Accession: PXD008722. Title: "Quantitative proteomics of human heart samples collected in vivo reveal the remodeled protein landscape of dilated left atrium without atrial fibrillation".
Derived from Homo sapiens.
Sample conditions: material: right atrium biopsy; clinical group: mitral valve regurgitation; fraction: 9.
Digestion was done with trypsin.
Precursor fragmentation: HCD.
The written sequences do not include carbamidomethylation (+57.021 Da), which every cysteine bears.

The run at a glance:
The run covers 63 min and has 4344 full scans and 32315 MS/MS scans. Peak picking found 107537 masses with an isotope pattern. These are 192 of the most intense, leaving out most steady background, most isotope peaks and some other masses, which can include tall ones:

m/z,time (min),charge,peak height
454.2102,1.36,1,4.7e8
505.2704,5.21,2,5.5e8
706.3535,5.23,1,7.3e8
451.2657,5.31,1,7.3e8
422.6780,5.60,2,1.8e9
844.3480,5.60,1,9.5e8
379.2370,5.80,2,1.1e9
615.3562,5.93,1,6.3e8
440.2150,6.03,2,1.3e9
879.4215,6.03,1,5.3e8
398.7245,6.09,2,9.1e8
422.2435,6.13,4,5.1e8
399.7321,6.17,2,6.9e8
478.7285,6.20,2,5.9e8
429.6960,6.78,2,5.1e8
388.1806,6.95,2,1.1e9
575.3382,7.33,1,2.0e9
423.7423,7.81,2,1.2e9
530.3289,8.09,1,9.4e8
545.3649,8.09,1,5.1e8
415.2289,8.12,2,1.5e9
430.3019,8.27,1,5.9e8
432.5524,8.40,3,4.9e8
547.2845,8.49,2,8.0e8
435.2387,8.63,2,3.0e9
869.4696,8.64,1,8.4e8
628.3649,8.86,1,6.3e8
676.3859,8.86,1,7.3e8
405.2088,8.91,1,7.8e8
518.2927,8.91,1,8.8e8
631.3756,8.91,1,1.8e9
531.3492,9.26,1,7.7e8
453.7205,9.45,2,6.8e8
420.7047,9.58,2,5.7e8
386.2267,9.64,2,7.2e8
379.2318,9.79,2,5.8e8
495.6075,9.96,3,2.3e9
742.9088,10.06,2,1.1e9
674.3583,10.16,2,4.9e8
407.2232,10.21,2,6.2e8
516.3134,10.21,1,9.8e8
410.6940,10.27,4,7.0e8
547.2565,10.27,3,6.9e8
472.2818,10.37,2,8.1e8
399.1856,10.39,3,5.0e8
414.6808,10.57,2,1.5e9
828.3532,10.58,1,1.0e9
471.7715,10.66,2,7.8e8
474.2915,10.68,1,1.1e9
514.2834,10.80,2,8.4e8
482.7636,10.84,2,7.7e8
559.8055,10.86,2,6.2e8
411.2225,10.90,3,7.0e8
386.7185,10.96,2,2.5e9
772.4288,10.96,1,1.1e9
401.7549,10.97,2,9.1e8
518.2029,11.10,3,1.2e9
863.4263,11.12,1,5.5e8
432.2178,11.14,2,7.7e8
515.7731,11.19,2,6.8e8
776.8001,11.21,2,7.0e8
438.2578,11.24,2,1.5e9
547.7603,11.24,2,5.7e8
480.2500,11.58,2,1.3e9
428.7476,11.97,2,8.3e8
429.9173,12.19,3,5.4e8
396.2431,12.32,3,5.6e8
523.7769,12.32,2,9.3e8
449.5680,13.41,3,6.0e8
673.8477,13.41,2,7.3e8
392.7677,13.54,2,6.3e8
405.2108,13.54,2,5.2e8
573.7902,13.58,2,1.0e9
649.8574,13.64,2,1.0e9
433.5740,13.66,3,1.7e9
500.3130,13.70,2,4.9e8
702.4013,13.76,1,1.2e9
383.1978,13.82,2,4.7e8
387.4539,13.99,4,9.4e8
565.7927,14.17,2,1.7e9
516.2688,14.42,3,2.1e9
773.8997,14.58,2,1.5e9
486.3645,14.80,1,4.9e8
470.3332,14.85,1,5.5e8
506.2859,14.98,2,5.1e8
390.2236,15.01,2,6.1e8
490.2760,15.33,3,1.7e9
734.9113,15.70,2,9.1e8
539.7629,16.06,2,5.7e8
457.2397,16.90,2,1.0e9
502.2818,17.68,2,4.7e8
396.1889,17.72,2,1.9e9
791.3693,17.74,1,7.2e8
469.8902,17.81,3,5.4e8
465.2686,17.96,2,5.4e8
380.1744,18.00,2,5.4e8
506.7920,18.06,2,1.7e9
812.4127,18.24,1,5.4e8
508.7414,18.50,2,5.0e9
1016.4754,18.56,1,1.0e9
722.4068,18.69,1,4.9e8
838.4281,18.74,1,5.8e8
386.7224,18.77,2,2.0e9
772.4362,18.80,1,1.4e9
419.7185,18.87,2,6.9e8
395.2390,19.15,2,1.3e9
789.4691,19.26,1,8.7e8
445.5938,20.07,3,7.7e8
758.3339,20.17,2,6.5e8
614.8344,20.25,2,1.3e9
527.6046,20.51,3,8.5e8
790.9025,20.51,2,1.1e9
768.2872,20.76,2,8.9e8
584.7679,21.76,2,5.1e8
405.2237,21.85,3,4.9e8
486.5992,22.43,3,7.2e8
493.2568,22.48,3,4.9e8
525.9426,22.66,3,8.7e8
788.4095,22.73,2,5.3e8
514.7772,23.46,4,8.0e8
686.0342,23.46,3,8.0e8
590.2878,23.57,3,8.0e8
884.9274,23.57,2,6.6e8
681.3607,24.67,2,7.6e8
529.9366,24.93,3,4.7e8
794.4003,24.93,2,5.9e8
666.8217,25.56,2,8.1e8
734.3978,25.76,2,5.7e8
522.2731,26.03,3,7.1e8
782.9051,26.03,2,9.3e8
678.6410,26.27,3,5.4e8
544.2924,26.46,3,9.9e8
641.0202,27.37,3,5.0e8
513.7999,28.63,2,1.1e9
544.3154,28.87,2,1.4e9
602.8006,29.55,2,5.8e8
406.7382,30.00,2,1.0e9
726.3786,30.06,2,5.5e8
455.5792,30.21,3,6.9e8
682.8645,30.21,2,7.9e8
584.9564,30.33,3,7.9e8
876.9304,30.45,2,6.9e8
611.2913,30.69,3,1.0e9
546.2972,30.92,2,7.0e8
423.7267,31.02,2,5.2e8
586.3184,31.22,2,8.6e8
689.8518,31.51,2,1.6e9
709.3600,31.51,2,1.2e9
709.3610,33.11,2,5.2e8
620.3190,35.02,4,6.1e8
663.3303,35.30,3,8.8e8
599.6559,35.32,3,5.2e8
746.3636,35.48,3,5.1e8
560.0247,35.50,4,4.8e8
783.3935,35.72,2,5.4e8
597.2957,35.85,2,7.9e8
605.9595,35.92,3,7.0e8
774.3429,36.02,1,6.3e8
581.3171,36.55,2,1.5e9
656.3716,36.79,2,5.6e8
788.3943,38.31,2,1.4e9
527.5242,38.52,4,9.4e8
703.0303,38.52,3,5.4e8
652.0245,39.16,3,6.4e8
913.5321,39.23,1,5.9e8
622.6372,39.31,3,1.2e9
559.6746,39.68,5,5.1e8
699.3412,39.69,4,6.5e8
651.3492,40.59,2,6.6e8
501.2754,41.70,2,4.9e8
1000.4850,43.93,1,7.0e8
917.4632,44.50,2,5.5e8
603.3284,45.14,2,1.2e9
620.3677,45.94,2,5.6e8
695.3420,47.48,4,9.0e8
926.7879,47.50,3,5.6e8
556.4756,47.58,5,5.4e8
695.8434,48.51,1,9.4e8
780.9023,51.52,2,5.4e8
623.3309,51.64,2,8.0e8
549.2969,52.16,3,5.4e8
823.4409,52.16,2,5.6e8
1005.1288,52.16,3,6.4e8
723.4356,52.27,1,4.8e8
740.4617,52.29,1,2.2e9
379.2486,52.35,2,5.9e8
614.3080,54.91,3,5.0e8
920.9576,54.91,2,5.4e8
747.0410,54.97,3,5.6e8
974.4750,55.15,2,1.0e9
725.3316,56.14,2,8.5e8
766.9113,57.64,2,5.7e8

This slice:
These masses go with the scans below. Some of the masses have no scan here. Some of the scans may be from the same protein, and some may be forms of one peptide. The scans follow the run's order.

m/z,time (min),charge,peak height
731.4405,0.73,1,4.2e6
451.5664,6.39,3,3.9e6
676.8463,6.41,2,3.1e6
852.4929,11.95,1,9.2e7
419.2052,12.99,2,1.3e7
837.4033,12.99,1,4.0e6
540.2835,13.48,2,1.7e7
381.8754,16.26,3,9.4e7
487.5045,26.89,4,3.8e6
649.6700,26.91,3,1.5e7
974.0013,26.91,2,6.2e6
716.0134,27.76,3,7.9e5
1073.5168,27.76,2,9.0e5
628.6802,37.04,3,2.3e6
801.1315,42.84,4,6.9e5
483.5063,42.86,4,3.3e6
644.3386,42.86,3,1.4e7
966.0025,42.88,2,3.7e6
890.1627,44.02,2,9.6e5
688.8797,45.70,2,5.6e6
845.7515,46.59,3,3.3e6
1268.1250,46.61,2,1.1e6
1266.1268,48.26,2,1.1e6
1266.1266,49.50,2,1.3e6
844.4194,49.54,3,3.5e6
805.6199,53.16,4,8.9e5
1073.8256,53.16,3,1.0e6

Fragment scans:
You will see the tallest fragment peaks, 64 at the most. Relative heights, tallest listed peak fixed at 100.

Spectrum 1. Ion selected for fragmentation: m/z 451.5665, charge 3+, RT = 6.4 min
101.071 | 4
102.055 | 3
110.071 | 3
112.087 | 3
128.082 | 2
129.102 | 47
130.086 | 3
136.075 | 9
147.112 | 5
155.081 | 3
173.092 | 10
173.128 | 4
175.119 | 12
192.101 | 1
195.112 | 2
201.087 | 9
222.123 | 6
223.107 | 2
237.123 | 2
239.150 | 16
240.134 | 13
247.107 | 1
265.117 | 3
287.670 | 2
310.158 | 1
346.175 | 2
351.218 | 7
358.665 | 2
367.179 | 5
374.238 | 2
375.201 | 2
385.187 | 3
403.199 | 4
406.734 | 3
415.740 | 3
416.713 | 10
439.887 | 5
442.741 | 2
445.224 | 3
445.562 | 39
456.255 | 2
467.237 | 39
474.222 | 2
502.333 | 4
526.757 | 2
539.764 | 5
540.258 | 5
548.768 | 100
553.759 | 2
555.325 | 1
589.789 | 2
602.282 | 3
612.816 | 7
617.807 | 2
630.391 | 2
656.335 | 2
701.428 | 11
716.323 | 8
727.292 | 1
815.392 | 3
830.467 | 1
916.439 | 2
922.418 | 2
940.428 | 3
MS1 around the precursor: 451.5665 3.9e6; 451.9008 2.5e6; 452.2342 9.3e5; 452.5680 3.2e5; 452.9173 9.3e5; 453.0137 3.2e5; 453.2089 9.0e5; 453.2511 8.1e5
Ions assigned: y1 at 175.119 | y4^2+ at 310.158 | y5^2+ at 367.179 | y6^2+ at 416.713 | y7^2+ at 467.237 | y8^2+ at 548.768 | y9^2+ at 612.816 | b9^2+ at 589.789 | y3-17 at 474.222 | y4-17 at 602.282 | y5-17 at 716.323 | y5-17^2+ at 358.665 | y6-17 at 815.392 | y7-17 at 916.439 | y8-18^2+ at 539.764 | y8-17^2+ at 540.258 | b2-18 at 239.150 | b2-17 at 240.134 | b3-17 at 403.199 | a1 at 101.071 | p-18^3+ at 445.562 | internal YT-28 at 237.123 | internal YT-18 at 247.107 | internal YT at 265.117 | R-17 immonium at 112.087 | Y immonium at 136.075
Putative peptide: QKYTVNQCRR 0.99
Source protein: Ceruloplasmin (CP, P00450)

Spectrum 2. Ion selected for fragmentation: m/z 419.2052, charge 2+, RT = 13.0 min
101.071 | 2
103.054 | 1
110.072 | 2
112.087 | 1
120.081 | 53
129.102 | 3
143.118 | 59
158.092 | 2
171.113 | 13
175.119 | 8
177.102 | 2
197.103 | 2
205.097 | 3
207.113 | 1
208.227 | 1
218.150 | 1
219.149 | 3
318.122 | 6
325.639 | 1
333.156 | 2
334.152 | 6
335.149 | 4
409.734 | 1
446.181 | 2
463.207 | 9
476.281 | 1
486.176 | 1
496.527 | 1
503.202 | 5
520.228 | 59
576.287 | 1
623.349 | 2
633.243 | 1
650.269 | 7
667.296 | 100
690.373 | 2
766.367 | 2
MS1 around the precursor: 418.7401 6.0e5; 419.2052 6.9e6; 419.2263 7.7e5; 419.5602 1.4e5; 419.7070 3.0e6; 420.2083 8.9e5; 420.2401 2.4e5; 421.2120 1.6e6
Ions assigned: y1 at 175.119 | y2 at 335.149 | y3 at 463.207 | y4 at 520.228 | y5 at 667.296 | y5^2+ at 334.152 | y6 at 766.367 | b2 at 171.113 | y1-17 at 158.092 | y2-17 at 318.122 | y3-17 at 446.181 | y4-17 at 503.202 | y5-17 at 650.269 | y5-17^2+ at 325.639 | a2 at 143.118 | internal FG-28 at 177.102 | internal FG at 205.097 | internal FGQ at 333.156 | Q immonium at 101.071 | R-17 immonium at 112.087 | F immonium at 120.081
Putative peptide: AVFGQCR 0.99
Source protein: Carotenoid-cleaving dioxygenase, mitochondrial (BCO2, Q9BYV7)

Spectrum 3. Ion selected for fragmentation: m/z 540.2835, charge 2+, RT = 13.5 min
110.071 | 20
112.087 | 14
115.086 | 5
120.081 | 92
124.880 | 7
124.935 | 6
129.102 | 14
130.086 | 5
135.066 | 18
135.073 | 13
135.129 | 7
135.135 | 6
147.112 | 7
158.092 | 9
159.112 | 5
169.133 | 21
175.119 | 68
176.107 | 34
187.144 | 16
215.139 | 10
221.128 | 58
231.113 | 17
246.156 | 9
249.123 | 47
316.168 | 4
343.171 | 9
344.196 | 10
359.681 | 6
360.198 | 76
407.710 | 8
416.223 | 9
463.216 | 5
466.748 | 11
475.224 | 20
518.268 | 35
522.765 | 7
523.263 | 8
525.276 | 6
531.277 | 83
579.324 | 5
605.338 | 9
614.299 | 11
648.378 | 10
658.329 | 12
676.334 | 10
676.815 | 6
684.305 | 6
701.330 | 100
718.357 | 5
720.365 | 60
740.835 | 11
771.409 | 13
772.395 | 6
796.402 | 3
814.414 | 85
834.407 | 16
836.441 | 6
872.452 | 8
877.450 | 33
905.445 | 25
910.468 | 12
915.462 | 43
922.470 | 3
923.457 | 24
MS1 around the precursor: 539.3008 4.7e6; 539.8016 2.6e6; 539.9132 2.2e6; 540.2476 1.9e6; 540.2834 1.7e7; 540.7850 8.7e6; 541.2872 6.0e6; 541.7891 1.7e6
Ions assigned: y1 at 175.119 | y2 at 246.156 | y3 at 360.198 | y4 at 475.224 | y5^2+ at 316.168 | y6 at 718.357 | y6^2+ at 359.681 | y7^2+ at 416.223 | y8^2+ at 466.748 | b2 at 249.123 | b5 at 605.338 | b6 at 720.365 | b7 at 834.407 | b8 at 905.445 | y1-17 at 158.092 | y3-17 at 343.171 | y5-17 at 614.299 | y6-17 at 701.330 | y7-17 at 814.414 | y7-17^2+ at 407.710 | y8-17 at 915.462 | b2-18 at 231.113 | b3-18 at 344.196 | a2 at 221.128 | a8 at 877.450 | p-18^2+ at 531.277 | internal TI-28 at 187.144 | internal TI at 215.139 | R-17 immonium at 112.087 | F immonium at 120.081
Putative peptide: FTISRDNAR 0.99

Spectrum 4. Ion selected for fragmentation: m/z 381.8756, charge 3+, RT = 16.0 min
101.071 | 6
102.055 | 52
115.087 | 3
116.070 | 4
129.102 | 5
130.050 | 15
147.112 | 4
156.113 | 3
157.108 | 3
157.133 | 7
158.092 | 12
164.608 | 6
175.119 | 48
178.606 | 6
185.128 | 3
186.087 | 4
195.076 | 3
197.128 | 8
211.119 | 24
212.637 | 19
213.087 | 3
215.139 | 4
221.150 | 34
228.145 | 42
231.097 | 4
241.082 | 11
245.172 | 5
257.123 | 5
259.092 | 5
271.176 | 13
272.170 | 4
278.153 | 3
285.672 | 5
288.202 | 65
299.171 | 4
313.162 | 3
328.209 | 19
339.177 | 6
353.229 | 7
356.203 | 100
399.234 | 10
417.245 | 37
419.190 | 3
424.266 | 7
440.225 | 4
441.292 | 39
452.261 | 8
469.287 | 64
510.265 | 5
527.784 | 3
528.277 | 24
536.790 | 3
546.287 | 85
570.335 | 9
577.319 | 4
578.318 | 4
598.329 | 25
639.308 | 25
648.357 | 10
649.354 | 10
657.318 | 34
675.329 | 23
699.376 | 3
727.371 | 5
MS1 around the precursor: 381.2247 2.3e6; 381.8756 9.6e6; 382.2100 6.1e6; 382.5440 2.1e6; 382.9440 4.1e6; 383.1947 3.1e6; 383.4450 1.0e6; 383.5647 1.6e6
Ions assigned: y1 at 175.119 | y2 at 288.202 | y3 at 417.245 | y4 at 546.287 | y5 at 675.329 | y8^2+ at 536.790 | b2 at 228.145 | b3 at 356.203 | b3^2+ at 178.606 | b4 at 469.287 | b5 at 598.329 | b6 at 727.371 | y1-18 at 157.108 | y1-17 at 158.092 | y2-17 at 271.176 | y3-18 at 399.234 | y4-18 at 528.277 | y5-18 at 657.318 | y8-18^2+ at 527.784 | b2-17 at 211.119 | b3-17 at 339.177 | b4-17 at 452.261 | a3 at 328.209 | a4 at 441.292 | a5 at 570.335 | a6 at 699.376 | internal EE-28 at 231.097 | internal EE-18 at 241.082 | internal EE at 259.092 | Q immonium at 101.071 | E immonium at 102.055
Putative peptide: ARQLEEELR 0.99
Source protein: Isoform 2 of Tropomyosin beta chain (TPM2, P07951-2) (or a close relative)

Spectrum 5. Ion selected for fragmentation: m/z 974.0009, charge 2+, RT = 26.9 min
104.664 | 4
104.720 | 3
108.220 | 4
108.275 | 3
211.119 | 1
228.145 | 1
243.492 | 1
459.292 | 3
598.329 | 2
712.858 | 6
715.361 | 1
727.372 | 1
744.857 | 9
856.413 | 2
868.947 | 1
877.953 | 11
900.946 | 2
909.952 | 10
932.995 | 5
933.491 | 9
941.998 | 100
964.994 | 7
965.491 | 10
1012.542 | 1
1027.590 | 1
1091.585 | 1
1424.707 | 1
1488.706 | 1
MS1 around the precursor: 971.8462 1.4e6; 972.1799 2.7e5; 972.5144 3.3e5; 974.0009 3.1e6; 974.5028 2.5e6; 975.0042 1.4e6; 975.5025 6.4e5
Against scan 4, the neutral mass is about 803.38 Da heavier. Shared peaks include scan 4's b2, b5 and b6. Moved by the same mass: scan 4's y2 to 1091.585 (y9 here).
Ions assigned: y4 at 459.292 | y9 at 1091.585 | b2 at 228.145 | b5 at 598.329 | b6 at 727.372 | b7 at 856.413 | b12 at 1488.706 | b12^2+ at 744.857 | b15^2+ at 900.946 | y9-64 at 1027.590 | b2-17 at 211.119 | b12-64 at 1424.707 | p-64^2+ at 941.998 | p-18^2+ at 964.994 | p-17^2+ at 965.491
Putative peptide: ARQLEEELRTM(ox)DQALK 0.90
Source protein: Isoform 2 of Tropomyosin beta chain (TPM2, P07951-2) (or a close relative)

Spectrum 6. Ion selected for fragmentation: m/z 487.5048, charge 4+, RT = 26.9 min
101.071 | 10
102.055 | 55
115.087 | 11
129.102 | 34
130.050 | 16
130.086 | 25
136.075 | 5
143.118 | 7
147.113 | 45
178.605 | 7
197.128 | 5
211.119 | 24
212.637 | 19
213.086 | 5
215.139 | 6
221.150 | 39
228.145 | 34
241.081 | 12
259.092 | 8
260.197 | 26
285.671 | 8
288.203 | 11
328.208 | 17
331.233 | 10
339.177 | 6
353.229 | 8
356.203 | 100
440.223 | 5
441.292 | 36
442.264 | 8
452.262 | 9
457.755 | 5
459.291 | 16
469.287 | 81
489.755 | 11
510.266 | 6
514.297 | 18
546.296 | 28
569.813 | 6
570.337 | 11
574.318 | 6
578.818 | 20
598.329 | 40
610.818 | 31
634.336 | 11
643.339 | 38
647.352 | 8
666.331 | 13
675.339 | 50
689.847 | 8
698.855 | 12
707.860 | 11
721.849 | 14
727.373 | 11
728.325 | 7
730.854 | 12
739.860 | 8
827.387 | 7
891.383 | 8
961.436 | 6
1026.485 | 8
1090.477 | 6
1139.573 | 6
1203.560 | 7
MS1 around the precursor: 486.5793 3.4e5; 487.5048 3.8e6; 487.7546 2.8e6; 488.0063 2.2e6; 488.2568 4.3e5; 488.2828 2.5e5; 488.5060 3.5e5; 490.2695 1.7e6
Same neutral mass as scan 5, at another charge and at about the same time. The peaks in common include that scan's b2, b5, b6 and y4.
Ions assigned: y1 at 147.113 | y2 at 260.197 | y3 at 331.233 | y4 at 459.291 | y5 at 574.318 | y8^2+ at 489.755 | y9^2+ at 546.296 | y10^2+ at 610.818 | y11^2+ at 675.339 | y12^2+ at 739.860 | b2 at 228.145 | b3 at 356.203 | b3^2+ at 178.605 | b4 at 469.287 | b5 at 598.329 | b6 at 727.373 | y1-18 at 129.102 | y1-17 at 130.086 | y4-17 at 442.264 | y8-64^2+ at 457.755 | y9-64^2+ at 514.297 | y10-64^2+ at 578.818 | y11-64^2+ at 643.339 | y11-18^2+ at 666.331 | y12-64^2+ at 707.860 | y12-18^2+ at 730.854 | b2-17 at 211.119 | b3-17 at 339.177 | b4-17 at 452.262 | a3 at 328.208 | a4 at 441.292 | a5 at 570.337 | internal EE-18 at 241.081 | internal EE at 259.092 | Q immonium at 101.071 | E immonium at 102.055
Putative peptide: ARQLEEELRTM(ox)DQALK 0.99
Source protein: Isoform 2 of Tropomyosin beta chain (TPM2, P07951-2) (or a close relative)

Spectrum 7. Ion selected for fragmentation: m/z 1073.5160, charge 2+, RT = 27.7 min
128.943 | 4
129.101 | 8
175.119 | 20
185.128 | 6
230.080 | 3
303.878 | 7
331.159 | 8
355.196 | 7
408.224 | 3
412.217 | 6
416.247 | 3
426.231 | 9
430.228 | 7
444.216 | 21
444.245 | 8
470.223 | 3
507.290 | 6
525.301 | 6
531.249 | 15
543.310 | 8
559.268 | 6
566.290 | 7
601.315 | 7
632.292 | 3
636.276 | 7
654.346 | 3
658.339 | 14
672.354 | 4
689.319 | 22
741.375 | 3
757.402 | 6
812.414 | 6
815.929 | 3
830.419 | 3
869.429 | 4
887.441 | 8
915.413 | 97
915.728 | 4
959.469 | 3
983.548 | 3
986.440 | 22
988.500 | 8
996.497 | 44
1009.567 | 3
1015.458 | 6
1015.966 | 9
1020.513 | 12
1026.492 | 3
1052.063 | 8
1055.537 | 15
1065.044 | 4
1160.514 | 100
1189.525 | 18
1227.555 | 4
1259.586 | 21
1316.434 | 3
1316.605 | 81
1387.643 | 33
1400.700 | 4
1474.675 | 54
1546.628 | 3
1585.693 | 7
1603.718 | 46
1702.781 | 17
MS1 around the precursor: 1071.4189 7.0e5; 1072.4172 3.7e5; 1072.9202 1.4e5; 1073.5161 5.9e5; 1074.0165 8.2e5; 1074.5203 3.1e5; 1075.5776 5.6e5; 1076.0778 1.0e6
Ions assigned: y1 at 175.119 | y4 at 444.216 | y5 at 531.249 | y6 at 632.292 | y7 at 689.319 | y9 at 915.413 | y10 at 986.440 | y12 at 1160.514 | y13 at 1259.586 | y14 at 1316.605 | y15 at 1387.643 | y16 at 1474.675 | y17 at 1603.718 | b2 at 185.128 | b5 at 444.245 | b6 at 543.310 | b7 at 672.354 | b9 at 830.419 | b10 at 887.441 | b19 at 1702.781 | y17-18 at 1585.693 | b4-18 at 355.196 | b5-18 at 426.231 | b6-18 at 525.301 | b7-18 at 654.346 | b8-18 at 741.375 | b9-18 at 812.414 | b10-18 at 869.429 | b12-18 at 1055.537 | a5 at 416.247 | internal ASTA at 331.159
Putative peptide: LASTAVESAGVSSAPEGTSPGDR 0.99
Source protein: Coiled-coil domain-containing protein 8 (CCDC8, Q9H0W5)

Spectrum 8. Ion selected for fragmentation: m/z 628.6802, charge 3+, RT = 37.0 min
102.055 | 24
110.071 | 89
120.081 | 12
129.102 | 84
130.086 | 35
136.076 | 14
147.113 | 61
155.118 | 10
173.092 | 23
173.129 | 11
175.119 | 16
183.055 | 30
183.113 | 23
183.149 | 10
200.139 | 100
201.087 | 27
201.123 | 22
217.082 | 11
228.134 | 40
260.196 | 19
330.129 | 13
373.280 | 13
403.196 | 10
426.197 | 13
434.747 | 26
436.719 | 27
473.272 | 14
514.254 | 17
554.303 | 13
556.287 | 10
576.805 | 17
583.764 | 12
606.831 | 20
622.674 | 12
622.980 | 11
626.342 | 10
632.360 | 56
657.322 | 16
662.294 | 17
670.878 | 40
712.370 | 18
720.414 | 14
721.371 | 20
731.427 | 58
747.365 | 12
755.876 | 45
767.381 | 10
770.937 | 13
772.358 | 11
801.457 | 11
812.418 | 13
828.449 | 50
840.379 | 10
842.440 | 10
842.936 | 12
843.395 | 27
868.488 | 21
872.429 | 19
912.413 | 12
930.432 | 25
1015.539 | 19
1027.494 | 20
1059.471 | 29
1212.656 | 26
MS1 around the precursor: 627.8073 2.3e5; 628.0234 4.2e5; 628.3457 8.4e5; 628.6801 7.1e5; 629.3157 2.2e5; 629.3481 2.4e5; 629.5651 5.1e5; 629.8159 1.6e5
Ions assigned: y1 at 147.113 | y2 at 260.196 | y3 at 373.280 | y6 at 632.360 | y7 at 731.427 | y8 at 868.488 | y8^2+ at 434.747 | y12 at 1212.656 | y12^2+ at 606.831 | y13^2+ at 670.878 | y14^2+ at 720.414 | y15^2+ at 770.937 | y16^2+ at 828.449 | b2 at 228.134 | b10 at 1015.539 | b11^2+ at 576.805 | b12^2+ at 626.342 | b15^2+ at 755.876 | b16^2+ at 812.418 | y1-18 at 129.102 | y1-17 at 130.086 | b4-18 at 426.197 | b15-17^2+ at 747.365 | a2 at 200.139 | p-17^3+ at 622.674 | internal TV-28 at 173.129 | internal TV-18 at 183.113 | internal TV at 201.123 | internal DT at 217.082 | H immonium at 110.071
Putative peptide: NLDTVKGSSLHVGSDLLK with an M+1 precursor 0.99
Source protein: Plexin-B2 (PLXNB2, O15031)

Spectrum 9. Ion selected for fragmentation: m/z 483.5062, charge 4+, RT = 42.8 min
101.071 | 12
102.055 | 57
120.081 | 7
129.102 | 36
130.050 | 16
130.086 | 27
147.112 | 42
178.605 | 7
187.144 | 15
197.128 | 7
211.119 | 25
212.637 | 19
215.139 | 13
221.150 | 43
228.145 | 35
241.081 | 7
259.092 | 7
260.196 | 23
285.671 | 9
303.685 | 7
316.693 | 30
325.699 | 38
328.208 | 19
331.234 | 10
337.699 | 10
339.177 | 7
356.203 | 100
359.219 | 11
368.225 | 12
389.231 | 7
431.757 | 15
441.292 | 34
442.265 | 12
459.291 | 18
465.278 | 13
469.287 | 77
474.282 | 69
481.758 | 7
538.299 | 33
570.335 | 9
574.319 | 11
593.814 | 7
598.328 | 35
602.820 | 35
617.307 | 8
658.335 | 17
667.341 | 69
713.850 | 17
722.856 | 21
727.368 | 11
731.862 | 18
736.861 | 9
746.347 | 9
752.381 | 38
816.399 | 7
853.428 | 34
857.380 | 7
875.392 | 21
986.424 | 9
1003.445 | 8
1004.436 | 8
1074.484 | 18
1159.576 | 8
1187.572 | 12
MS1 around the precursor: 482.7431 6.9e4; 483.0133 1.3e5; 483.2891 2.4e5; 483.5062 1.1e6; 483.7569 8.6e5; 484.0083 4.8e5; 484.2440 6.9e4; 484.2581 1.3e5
Against scan 5, the neutral mass is about 15.99 Da lighter. The peaks in common include that scan's b2, b5, b6 and y4. Moved by the same mass, divided by the ion's charge: scan 5's b12^2+ to 736.861.
Ions assigned: y1 at 147.112 | y2 at 260.196 | y3 at 331.234 | y4 at 459.291 | y5 at 574.319 | y8^2+ at 481.758 | y9^2+ at 538.299 | y10^2+ at 602.820 | y11^2+ at 667.341 | y12^2+ at 731.862 | b2 at 228.145 | b3 at 356.203 | b3^2+ at 178.605 | b4 at 469.287 | b5 at 598.328 | b6 at 727.368 | b12^2+ at 736.861 | y1-18 at 129.102 | y1-17 at 130.086 | y4-17 at 442.265 | y10-18^2+ at 593.814 | y11-18^2+ at 658.335 | y12-18^2+ at 722.856 | b2-17 at 211.119 | b3-17 at 339.177 | a3 at 328.208 | a4 at 441.292 | a5 at 570.335 | internal EE-18 at 241.081 | internal EE at 259.092 | Q immonium at 101.071 | E immonium at 102.055
Putative peptide: ARQLEEELRTMDQALK 0.99
Source protein: Isoform 2 of Tropomyosin beta chain (TPM2, P07951-2) (or a close relative)

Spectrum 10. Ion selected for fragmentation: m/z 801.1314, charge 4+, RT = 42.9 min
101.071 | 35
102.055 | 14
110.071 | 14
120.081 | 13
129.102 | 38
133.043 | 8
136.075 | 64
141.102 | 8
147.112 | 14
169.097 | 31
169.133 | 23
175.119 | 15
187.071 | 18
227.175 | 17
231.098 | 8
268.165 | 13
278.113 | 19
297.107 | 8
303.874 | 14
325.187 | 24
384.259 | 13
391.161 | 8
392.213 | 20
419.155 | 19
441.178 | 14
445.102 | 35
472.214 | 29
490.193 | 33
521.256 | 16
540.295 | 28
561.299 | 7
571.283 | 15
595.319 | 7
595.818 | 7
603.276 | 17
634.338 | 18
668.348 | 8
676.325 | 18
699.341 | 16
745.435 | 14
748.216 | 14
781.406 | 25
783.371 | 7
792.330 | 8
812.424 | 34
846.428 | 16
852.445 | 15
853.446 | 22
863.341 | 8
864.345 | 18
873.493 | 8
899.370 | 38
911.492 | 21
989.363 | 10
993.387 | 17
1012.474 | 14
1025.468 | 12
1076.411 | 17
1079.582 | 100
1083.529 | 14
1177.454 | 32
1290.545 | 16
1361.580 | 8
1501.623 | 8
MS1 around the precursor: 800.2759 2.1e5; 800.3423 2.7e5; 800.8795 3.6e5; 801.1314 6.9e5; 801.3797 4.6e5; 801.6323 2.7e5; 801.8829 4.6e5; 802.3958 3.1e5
Ions assigned: y1 at 147.112 | y6 at 745.435 | y7 at 873.493 | y10^2+ at 595.818 | b2 at 169.097 | b16^3+ at 603.276 | y1-18 at 129.102 | a2 at 141.102 | Q immonium at 101.071 | E immonium at 102.055 | H immonium at 110.071 | F immonium at 120.081 | Y immonium at 136.075
Putative peptide: APGHYEFTQVHNLPESDSESTQNEKRAK with an M+2 precursor 0.55; APGHYEFTQVHN(deam)LPESDSESTQNEKRAK with an M+1 precursor 0.05
Either deamidation, or the instrument picked a heavier isotope.
Source protein: Spermatogenesis-associated protein 31H1 (SPATA31H1, Q68DN1), if the peptide is right

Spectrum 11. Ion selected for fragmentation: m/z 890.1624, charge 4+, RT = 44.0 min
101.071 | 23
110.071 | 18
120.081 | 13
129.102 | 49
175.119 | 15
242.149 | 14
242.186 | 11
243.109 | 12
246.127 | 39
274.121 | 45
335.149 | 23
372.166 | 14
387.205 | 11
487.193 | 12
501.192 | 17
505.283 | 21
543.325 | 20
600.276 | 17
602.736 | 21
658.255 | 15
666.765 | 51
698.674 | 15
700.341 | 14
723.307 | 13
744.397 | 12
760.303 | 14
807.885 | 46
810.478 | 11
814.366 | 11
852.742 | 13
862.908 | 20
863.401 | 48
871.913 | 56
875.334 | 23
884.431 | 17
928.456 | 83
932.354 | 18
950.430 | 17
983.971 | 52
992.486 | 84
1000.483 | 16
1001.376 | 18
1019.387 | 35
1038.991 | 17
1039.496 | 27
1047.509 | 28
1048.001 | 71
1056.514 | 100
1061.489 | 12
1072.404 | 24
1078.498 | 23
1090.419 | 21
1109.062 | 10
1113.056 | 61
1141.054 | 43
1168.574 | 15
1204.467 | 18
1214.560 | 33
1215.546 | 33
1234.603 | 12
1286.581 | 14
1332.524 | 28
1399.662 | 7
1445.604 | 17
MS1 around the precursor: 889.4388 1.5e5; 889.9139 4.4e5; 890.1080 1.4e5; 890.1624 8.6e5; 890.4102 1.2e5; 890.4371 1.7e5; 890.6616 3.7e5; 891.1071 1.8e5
Ions assigned: y1 at 175.119 | y2 at 335.149 | y7 at 950.430 | y8 at 1078.498 | y9 at 1215.546 | y10 at 1286.581 | y11 at 1399.662 | y11^2+ at 700.341 | y13^2+ at 807.885 | y14^2+ at 871.913 | y15^2+ at 928.456 | y16^2+ at 992.486 | y17^2+ at 1056.514 | y18^2+ at 1113.056 | b3 at 372.166 | b4 at 487.193 | b5 at 600.276 | b6 at 760.303 | b7 at 875.334 | b8 at 932.354 | b9 at 1019.387 | b10 at 1090.419 | b11 at 1204.467 | b11^2+ at 602.736 | b12 at 1332.524 | b12^2+ at 666.765 | b13 at 1445.604 | b13^2+ at 723.307 | y14-18^2+ at 862.908 | y14-17^2+ at 863.401 | y16-17^2+ at 983.971 | y17-18^2+ at 1047.509 | y17-17^2+ at 1048.001 | y19-17^2+ at 1168.574 | b9-18 at 1001.376 | b9-18^2+ at 501.192 | b10-18 at 1072.404 | b12-17^2+ at 658.255 | internal QL at 242.149 | internal NQ at 243.109 | internal LC-28 at 246.127 | internal LC at 274.121 | Q immonium at 101.071 | H immonium at 110.071
Putative peptide: AYHDLCDGSANQLQQLQSQLAHQTEQKECR with an M+1 precursor 0.99
Source protein: Microtubule-actin cross-linking factor 1, isoforms 1/2/3/4/5 (MACF1, Q9UPN3)

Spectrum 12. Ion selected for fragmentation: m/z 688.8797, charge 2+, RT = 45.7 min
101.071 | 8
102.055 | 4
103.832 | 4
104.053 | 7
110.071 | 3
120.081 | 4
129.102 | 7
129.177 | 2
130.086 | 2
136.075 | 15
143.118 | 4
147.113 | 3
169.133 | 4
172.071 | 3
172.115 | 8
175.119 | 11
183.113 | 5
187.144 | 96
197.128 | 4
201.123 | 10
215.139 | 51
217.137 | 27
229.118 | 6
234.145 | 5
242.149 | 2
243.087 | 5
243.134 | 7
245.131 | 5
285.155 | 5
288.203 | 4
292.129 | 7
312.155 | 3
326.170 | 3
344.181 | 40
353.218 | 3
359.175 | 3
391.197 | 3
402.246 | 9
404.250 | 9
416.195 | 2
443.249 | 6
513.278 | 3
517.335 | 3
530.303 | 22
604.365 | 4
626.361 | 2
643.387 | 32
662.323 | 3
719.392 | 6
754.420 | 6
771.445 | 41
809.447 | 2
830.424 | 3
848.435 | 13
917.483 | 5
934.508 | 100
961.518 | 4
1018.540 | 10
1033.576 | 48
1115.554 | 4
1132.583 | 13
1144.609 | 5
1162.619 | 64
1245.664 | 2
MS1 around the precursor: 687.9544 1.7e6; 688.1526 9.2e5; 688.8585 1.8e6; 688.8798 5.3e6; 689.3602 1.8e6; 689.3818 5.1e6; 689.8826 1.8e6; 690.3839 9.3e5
Ions assigned: y1 at 175.119 | y2 at 288.203 | y3 at 402.246 | y4 at 530.303 | y5 at 643.387 | y6 at 771.445 | y7 at 934.508 | y8 at 1033.576 | y9 at 1162.619 | b2 at 215.139 | b3 at 344.181 | b4 at 443.249 | y4-17 at 513.278 | y5-17 at 626.361 | y6-17 at 754.420 | y7-17 at 917.483 | y9-18 at 1144.609 | b2-18 at 197.128 | b3-18 at 326.170 | b7-17 at 830.424 | a2 at 187.144 | internal EV-28 at 201.123 | internal EV at 229.118 | internal QL at 242.149 | internal LE at 243.134 | internal YQ at 292.129 | internal VYQ at 391.197 | Q immonium at 101.071 | E immonium at 102.055 | Y immonium at 136.075
Putative peptide: TLEVYQLQNLR 0.99
Source protein: Carotenoid-cleaving dioxygenase, mitochondrial (BCO2, Q9BYV7)
Probably co-isolated: MLNGLEDSIGLSK (2+, m/z 688.86): y1 at 147.113 | y2 at 234.145 | b2 at 245.131 | b3 at 359.175 | y4 at 404.250 | b4 at 416.195 | y5 at 517.335 | y6 at 604.365 | y7 at 719.392 | y8 at 848.435 | y9 at 961.518 | y10 at 1018.540 | y11 at 1132.583 | y12 at 1245.664

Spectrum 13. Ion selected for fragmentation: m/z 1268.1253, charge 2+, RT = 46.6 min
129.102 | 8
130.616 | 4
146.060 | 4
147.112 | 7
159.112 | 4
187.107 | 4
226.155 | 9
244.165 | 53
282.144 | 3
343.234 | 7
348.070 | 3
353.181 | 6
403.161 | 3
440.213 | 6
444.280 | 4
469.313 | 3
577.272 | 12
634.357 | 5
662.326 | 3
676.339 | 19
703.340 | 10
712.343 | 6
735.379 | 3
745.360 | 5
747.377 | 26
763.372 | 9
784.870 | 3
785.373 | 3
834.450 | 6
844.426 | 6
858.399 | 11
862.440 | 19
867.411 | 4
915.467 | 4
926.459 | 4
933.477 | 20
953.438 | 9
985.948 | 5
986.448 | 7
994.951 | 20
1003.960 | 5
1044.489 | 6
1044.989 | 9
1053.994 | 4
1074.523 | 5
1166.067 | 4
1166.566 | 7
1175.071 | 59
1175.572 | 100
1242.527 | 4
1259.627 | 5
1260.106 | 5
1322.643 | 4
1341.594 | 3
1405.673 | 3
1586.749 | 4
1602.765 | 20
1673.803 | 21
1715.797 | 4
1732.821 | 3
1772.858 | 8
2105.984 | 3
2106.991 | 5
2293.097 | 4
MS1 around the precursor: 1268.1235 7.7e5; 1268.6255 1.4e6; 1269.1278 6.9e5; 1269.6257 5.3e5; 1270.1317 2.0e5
Ions assigned: y1 at 147.112 | y2 at 244.165 | y3 at 343.234 | y4 at 444.280 | y5 at 634.357 | y7 at 926.459 | y13 at 1602.765 | y14 at 1673.803 | y21^2+ at 1175.071 | b2 at 187.107 | b8 at 763.372 | b9 at 862.440 | b10 at 933.477 | b17 at 1772.858 | y1-18 at 129.102 | y2-18 at 226.155 | y21-18^2+ at 1166.067 | y21-17^2+ at 1166.566 | b8-18 at 745.360 | b9-18 at 844.426 | b10-18 at 915.467 | a2 at 159.112 | a8 at 735.379 | a9 at 834.450 | internal PPS at 282.144 | internal PPSA at 353.181 | internal PPSAS at 440.213 | internal PPSASH at 577.272 | y21^2+ iso1 at 1175.572
Putative peptide: SVPPSASHVAPTETFTYEW(kyn)TVPK 0.90
Source protein: Ceruloplasmin (CP, P00450)

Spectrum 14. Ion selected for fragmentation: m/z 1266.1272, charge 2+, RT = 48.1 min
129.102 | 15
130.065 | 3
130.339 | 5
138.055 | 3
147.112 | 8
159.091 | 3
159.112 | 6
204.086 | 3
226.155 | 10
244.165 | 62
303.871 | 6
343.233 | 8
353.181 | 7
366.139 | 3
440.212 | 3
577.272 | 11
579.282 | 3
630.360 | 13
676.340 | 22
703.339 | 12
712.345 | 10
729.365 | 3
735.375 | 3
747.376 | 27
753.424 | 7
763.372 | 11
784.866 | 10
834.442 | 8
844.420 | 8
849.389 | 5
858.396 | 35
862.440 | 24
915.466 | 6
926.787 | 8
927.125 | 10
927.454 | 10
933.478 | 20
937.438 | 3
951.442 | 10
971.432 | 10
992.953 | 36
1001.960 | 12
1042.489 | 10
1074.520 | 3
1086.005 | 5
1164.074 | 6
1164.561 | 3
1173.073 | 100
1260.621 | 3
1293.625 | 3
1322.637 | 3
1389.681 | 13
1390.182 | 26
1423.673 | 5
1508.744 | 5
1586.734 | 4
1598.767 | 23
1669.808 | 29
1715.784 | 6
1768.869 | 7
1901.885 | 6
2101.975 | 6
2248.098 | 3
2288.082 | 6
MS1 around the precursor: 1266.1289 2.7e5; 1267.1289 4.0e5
Compared with scan 13, the neutral mass is about 4.00 Da lighter. Shared peaks include that scan's b8, b9, b10, y1, y2 and y3. Moved by the same mass, divided by the ion's charge: scan 13's y5 to 630.360, y13 to 1598.767, y14 to 1669.808, y21^2+ to 1173.073.
Ions assigned: y1 at 147.112 | y2 at 244.165 | y3 at 343.233 | y5 at 630.360 | y13 at 1598.767 | y14 at 1669.808 | y15 at 1768.869 | y20 at 2248.098 | y21^2+ at 1173.073 | b8 at 763.372 | b9 at 862.440 | b10 at 933.478 | b13 at 1260.621 | b15 at 1508.744 | b18 at 1901.885 | b18^2+ at 951.442 | b21 at 2288.082 | y1-18 at 129.102 | y2-18 at 226.155 | y21-18^2+ at 1164.074 | y21-17^2+ at 1164.561 | b10-18 at 915.466 | b20-18^2+ at 1086.005 | a2 at 159.112 | a8 at 735.375 | a9 at 834.442 | internal PPSA at 353.181 | internal PPSAS at 440.212 | internal PPSASH at 577.272 | W immonium at 159.091
Putative peptide: SVPPSASHVAPTETFTYEWTVPK 0.98
Source protein: Ceruloplasmin (CP, P00450)

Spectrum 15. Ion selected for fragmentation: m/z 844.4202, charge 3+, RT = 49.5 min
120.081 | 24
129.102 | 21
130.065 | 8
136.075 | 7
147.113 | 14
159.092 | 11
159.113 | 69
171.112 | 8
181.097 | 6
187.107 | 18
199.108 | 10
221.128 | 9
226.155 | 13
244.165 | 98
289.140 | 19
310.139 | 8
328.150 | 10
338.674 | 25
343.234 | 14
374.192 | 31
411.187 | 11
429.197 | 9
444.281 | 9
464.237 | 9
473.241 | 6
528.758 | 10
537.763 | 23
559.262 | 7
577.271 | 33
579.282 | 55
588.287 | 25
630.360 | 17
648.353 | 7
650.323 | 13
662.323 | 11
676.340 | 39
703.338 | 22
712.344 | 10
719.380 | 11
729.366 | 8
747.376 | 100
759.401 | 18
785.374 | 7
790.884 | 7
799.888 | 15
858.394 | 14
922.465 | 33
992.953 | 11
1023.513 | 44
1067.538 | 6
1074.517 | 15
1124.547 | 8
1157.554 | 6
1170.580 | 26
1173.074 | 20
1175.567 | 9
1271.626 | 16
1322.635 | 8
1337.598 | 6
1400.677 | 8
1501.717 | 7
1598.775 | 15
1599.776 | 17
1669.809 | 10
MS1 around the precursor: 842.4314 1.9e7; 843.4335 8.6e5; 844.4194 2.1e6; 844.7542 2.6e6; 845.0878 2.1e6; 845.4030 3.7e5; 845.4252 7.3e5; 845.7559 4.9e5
Same neutral mass as scan 14, at another charge. Recurring here: that scan's y1, y2, y3, y5, y13, y14 and y21^2+.
Ions assigned: y1 at 147.113 | y2 at 244.165 | y3 at 343.234 | y4 at 444.281 | y5 at 630.360 | y6 at 759.401 | y7 at 922.465 | y8 at 1023.513 | y9 at 1170.580 | y10 at 1271.626 | y11 at 1400.677 | y12 at 1501.717 | y13 at 1598.775 | y13^2+ at 799.888 | y14 at 1669.809 | y20^2+ at 1124.547 | y21^2+ at 1173.074 | b2 at 187.107 | y1-18 at 129.102 | y2-18 at 226.155 | y13-18^2+ at 790.884 | a2 at 159.113 | internal VA at 171.112 | internal PT-18 at 181.097 | internal PT at 199.108 | internal PTE-18 at 310.139 | internal PTE at 328.150 | internal PTET at 429.197 | internal PPSASH at 577.271 | F immonium at 120.081 | Y immonium at 136.075 | W immonium at 159.092 | y13 iso1 at 1599.776
Putative peptide: SVPPSASHVAPTETFTYEWTVPK 0.98
Source protein: Ceruloplasmin (CP, P00450)

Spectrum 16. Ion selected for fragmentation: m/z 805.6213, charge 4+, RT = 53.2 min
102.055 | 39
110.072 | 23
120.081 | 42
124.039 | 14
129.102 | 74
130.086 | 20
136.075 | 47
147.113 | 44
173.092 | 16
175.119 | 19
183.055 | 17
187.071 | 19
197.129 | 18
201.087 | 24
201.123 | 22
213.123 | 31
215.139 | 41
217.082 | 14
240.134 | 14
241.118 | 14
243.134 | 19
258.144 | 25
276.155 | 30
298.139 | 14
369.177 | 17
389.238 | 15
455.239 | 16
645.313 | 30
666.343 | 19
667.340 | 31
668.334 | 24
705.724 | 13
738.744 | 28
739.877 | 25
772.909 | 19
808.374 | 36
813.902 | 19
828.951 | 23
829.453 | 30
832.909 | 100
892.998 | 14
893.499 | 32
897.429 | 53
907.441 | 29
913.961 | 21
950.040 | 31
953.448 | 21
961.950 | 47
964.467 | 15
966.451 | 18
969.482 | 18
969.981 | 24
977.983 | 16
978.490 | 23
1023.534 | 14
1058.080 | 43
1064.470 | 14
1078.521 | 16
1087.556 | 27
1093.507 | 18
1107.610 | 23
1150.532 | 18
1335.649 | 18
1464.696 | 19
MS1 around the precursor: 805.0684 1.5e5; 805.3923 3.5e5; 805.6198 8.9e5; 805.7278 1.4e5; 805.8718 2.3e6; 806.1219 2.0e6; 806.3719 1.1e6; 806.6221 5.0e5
Ions assigned: y1 at 147.113 | y2 at 276.155 | y3 at 389.238 | y12^2+ at 666.343 | y13^2+ at 739.877 | y15^2+ at 832.909 | y16^2+ at 897.429 | y17^2+ at 961.950 | b4 at 455.239 | b5 at 645.313 | b6 at 808.374 | b7 at 907.441 | b8 at 964.467 | b9 at 1093.507 | b10 at 1150.532 | y1-18 at 129.102 | y1-17 at 130.086 | y2-18 at 258.144 | internal EA-28 at 173.092 | internal GE at 187.071 | internal EA at 201.087 | internal LE-28 at 215.139 | internal SE at 217.082 | internal LE at 243.134 | E immonium at 102.055 | H immonium at 110.072 | F immonium at 120.081 | Y immonium at 136.075
Putative peptide: AFVHW(kyn)YVGEGM(ox)EEGEFSEAREDLAALEK 0.90
Source protein: Tubulin alpha-3C chain (TUBA3C, P0DPH7) (or a close relative)

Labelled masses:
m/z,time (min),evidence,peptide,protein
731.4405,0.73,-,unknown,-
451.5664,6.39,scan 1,QKYTVNQCRR,CP
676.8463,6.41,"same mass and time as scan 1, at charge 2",QKYTVNQCRR,CP
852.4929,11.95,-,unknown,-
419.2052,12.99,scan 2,AVFGQCR,BCO2
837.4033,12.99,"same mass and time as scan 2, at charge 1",AVFGQCR,BCO2
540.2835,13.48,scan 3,FTISRDNAR,-
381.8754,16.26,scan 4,ARQLEEELR,TPM2 (or a close relative)
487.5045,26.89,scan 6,ARQLEEELRTM(ox)DQALK,TPM2 (or a close relative)
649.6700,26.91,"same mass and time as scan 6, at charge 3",ARQLEEELRTM(ox)DQALK,TPM2 (or a close relative)
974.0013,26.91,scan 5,ARQLEEELRTM(ox)DQALK,TPM2 (or a close relative)
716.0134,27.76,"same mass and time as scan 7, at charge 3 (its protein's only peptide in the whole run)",LASTAVESAGVSSAPEGTSPGDR,CCDC8 (rests on one peptide)
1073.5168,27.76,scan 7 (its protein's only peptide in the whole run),LASTAVESAGVSSAPEGTSPGDR,CCDC8 (rests on one peptide)
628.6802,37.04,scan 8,NLDTVKGSSLHVGSDLLK with an M+1 precursor,PLXNB2
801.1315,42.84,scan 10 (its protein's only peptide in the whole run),APGHYEFTQVHNLPESDSESTQNEKRAK with an M+2 precursor (uncertain),"SPATA31H1, if the peptide is right (rests on one peptide)"
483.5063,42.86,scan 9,ARQLEEELRTMDQALK,TPM2 (or a close relative)
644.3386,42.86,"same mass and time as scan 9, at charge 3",ARQLEEELRTMDQALK,TPM2 (or a close relative)
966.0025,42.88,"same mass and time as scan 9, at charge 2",ARQLEEELRTMDQALK,TPM2 (or a close relative)
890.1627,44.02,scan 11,AYHDLCDGSANQLQQLQSQLAHQTEQKECR with an M+1 precursor,MACF1
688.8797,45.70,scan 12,TLEVYQLQNLR,BCO2
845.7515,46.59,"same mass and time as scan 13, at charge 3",SVPPSASHVAPTETFTYEW(kyn)TVPK,CP
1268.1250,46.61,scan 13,SVPPSASHVAPTETFTYEW(kyn)TVPK,CP
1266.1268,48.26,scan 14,SVPPSASHVAPTETFTYEWTVPK,CP
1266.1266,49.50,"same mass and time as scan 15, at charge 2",SVPPSASHVAPTETFTYEWTVPK,CP
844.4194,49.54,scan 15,SVPPSASHVAPTETFTYEWTVPK,CP
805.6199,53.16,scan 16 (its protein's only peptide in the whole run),AFVHW(kyn)YVGEGM(ox)EEGEFSEAREDLAALEK,TUBA3C (or a close relative) (rests on one peptide)
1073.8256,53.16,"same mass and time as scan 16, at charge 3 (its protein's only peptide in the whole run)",AFVHW(kyn)YVGEGM(ox)EEGEFSEAREDLAALEK,TUBA3C (or a close relative) (rests on one peptide)

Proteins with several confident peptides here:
- Scans 1, 13, 14 and 15: 2 peptides of Ceruloplasmin (CP, P00450). These scans cover residues 501-523 and 711-720 of its 1065 residues.
- Scans 2 and 12: 2 peptides of Carotenoid-cleaving dioxygenase, mitochondrial (BCO2, Q9BYV7). These scans cover residues 43-49 and 380-390 of its 579 residues.
- Scans 4, 5, 6 and 9: 2 peptides of Isoform 2 of Tropomyosin beta chain (TPM2, P07951-2). These scans cover residues 190-205 of its 284 residues. Each could also come from a close relative.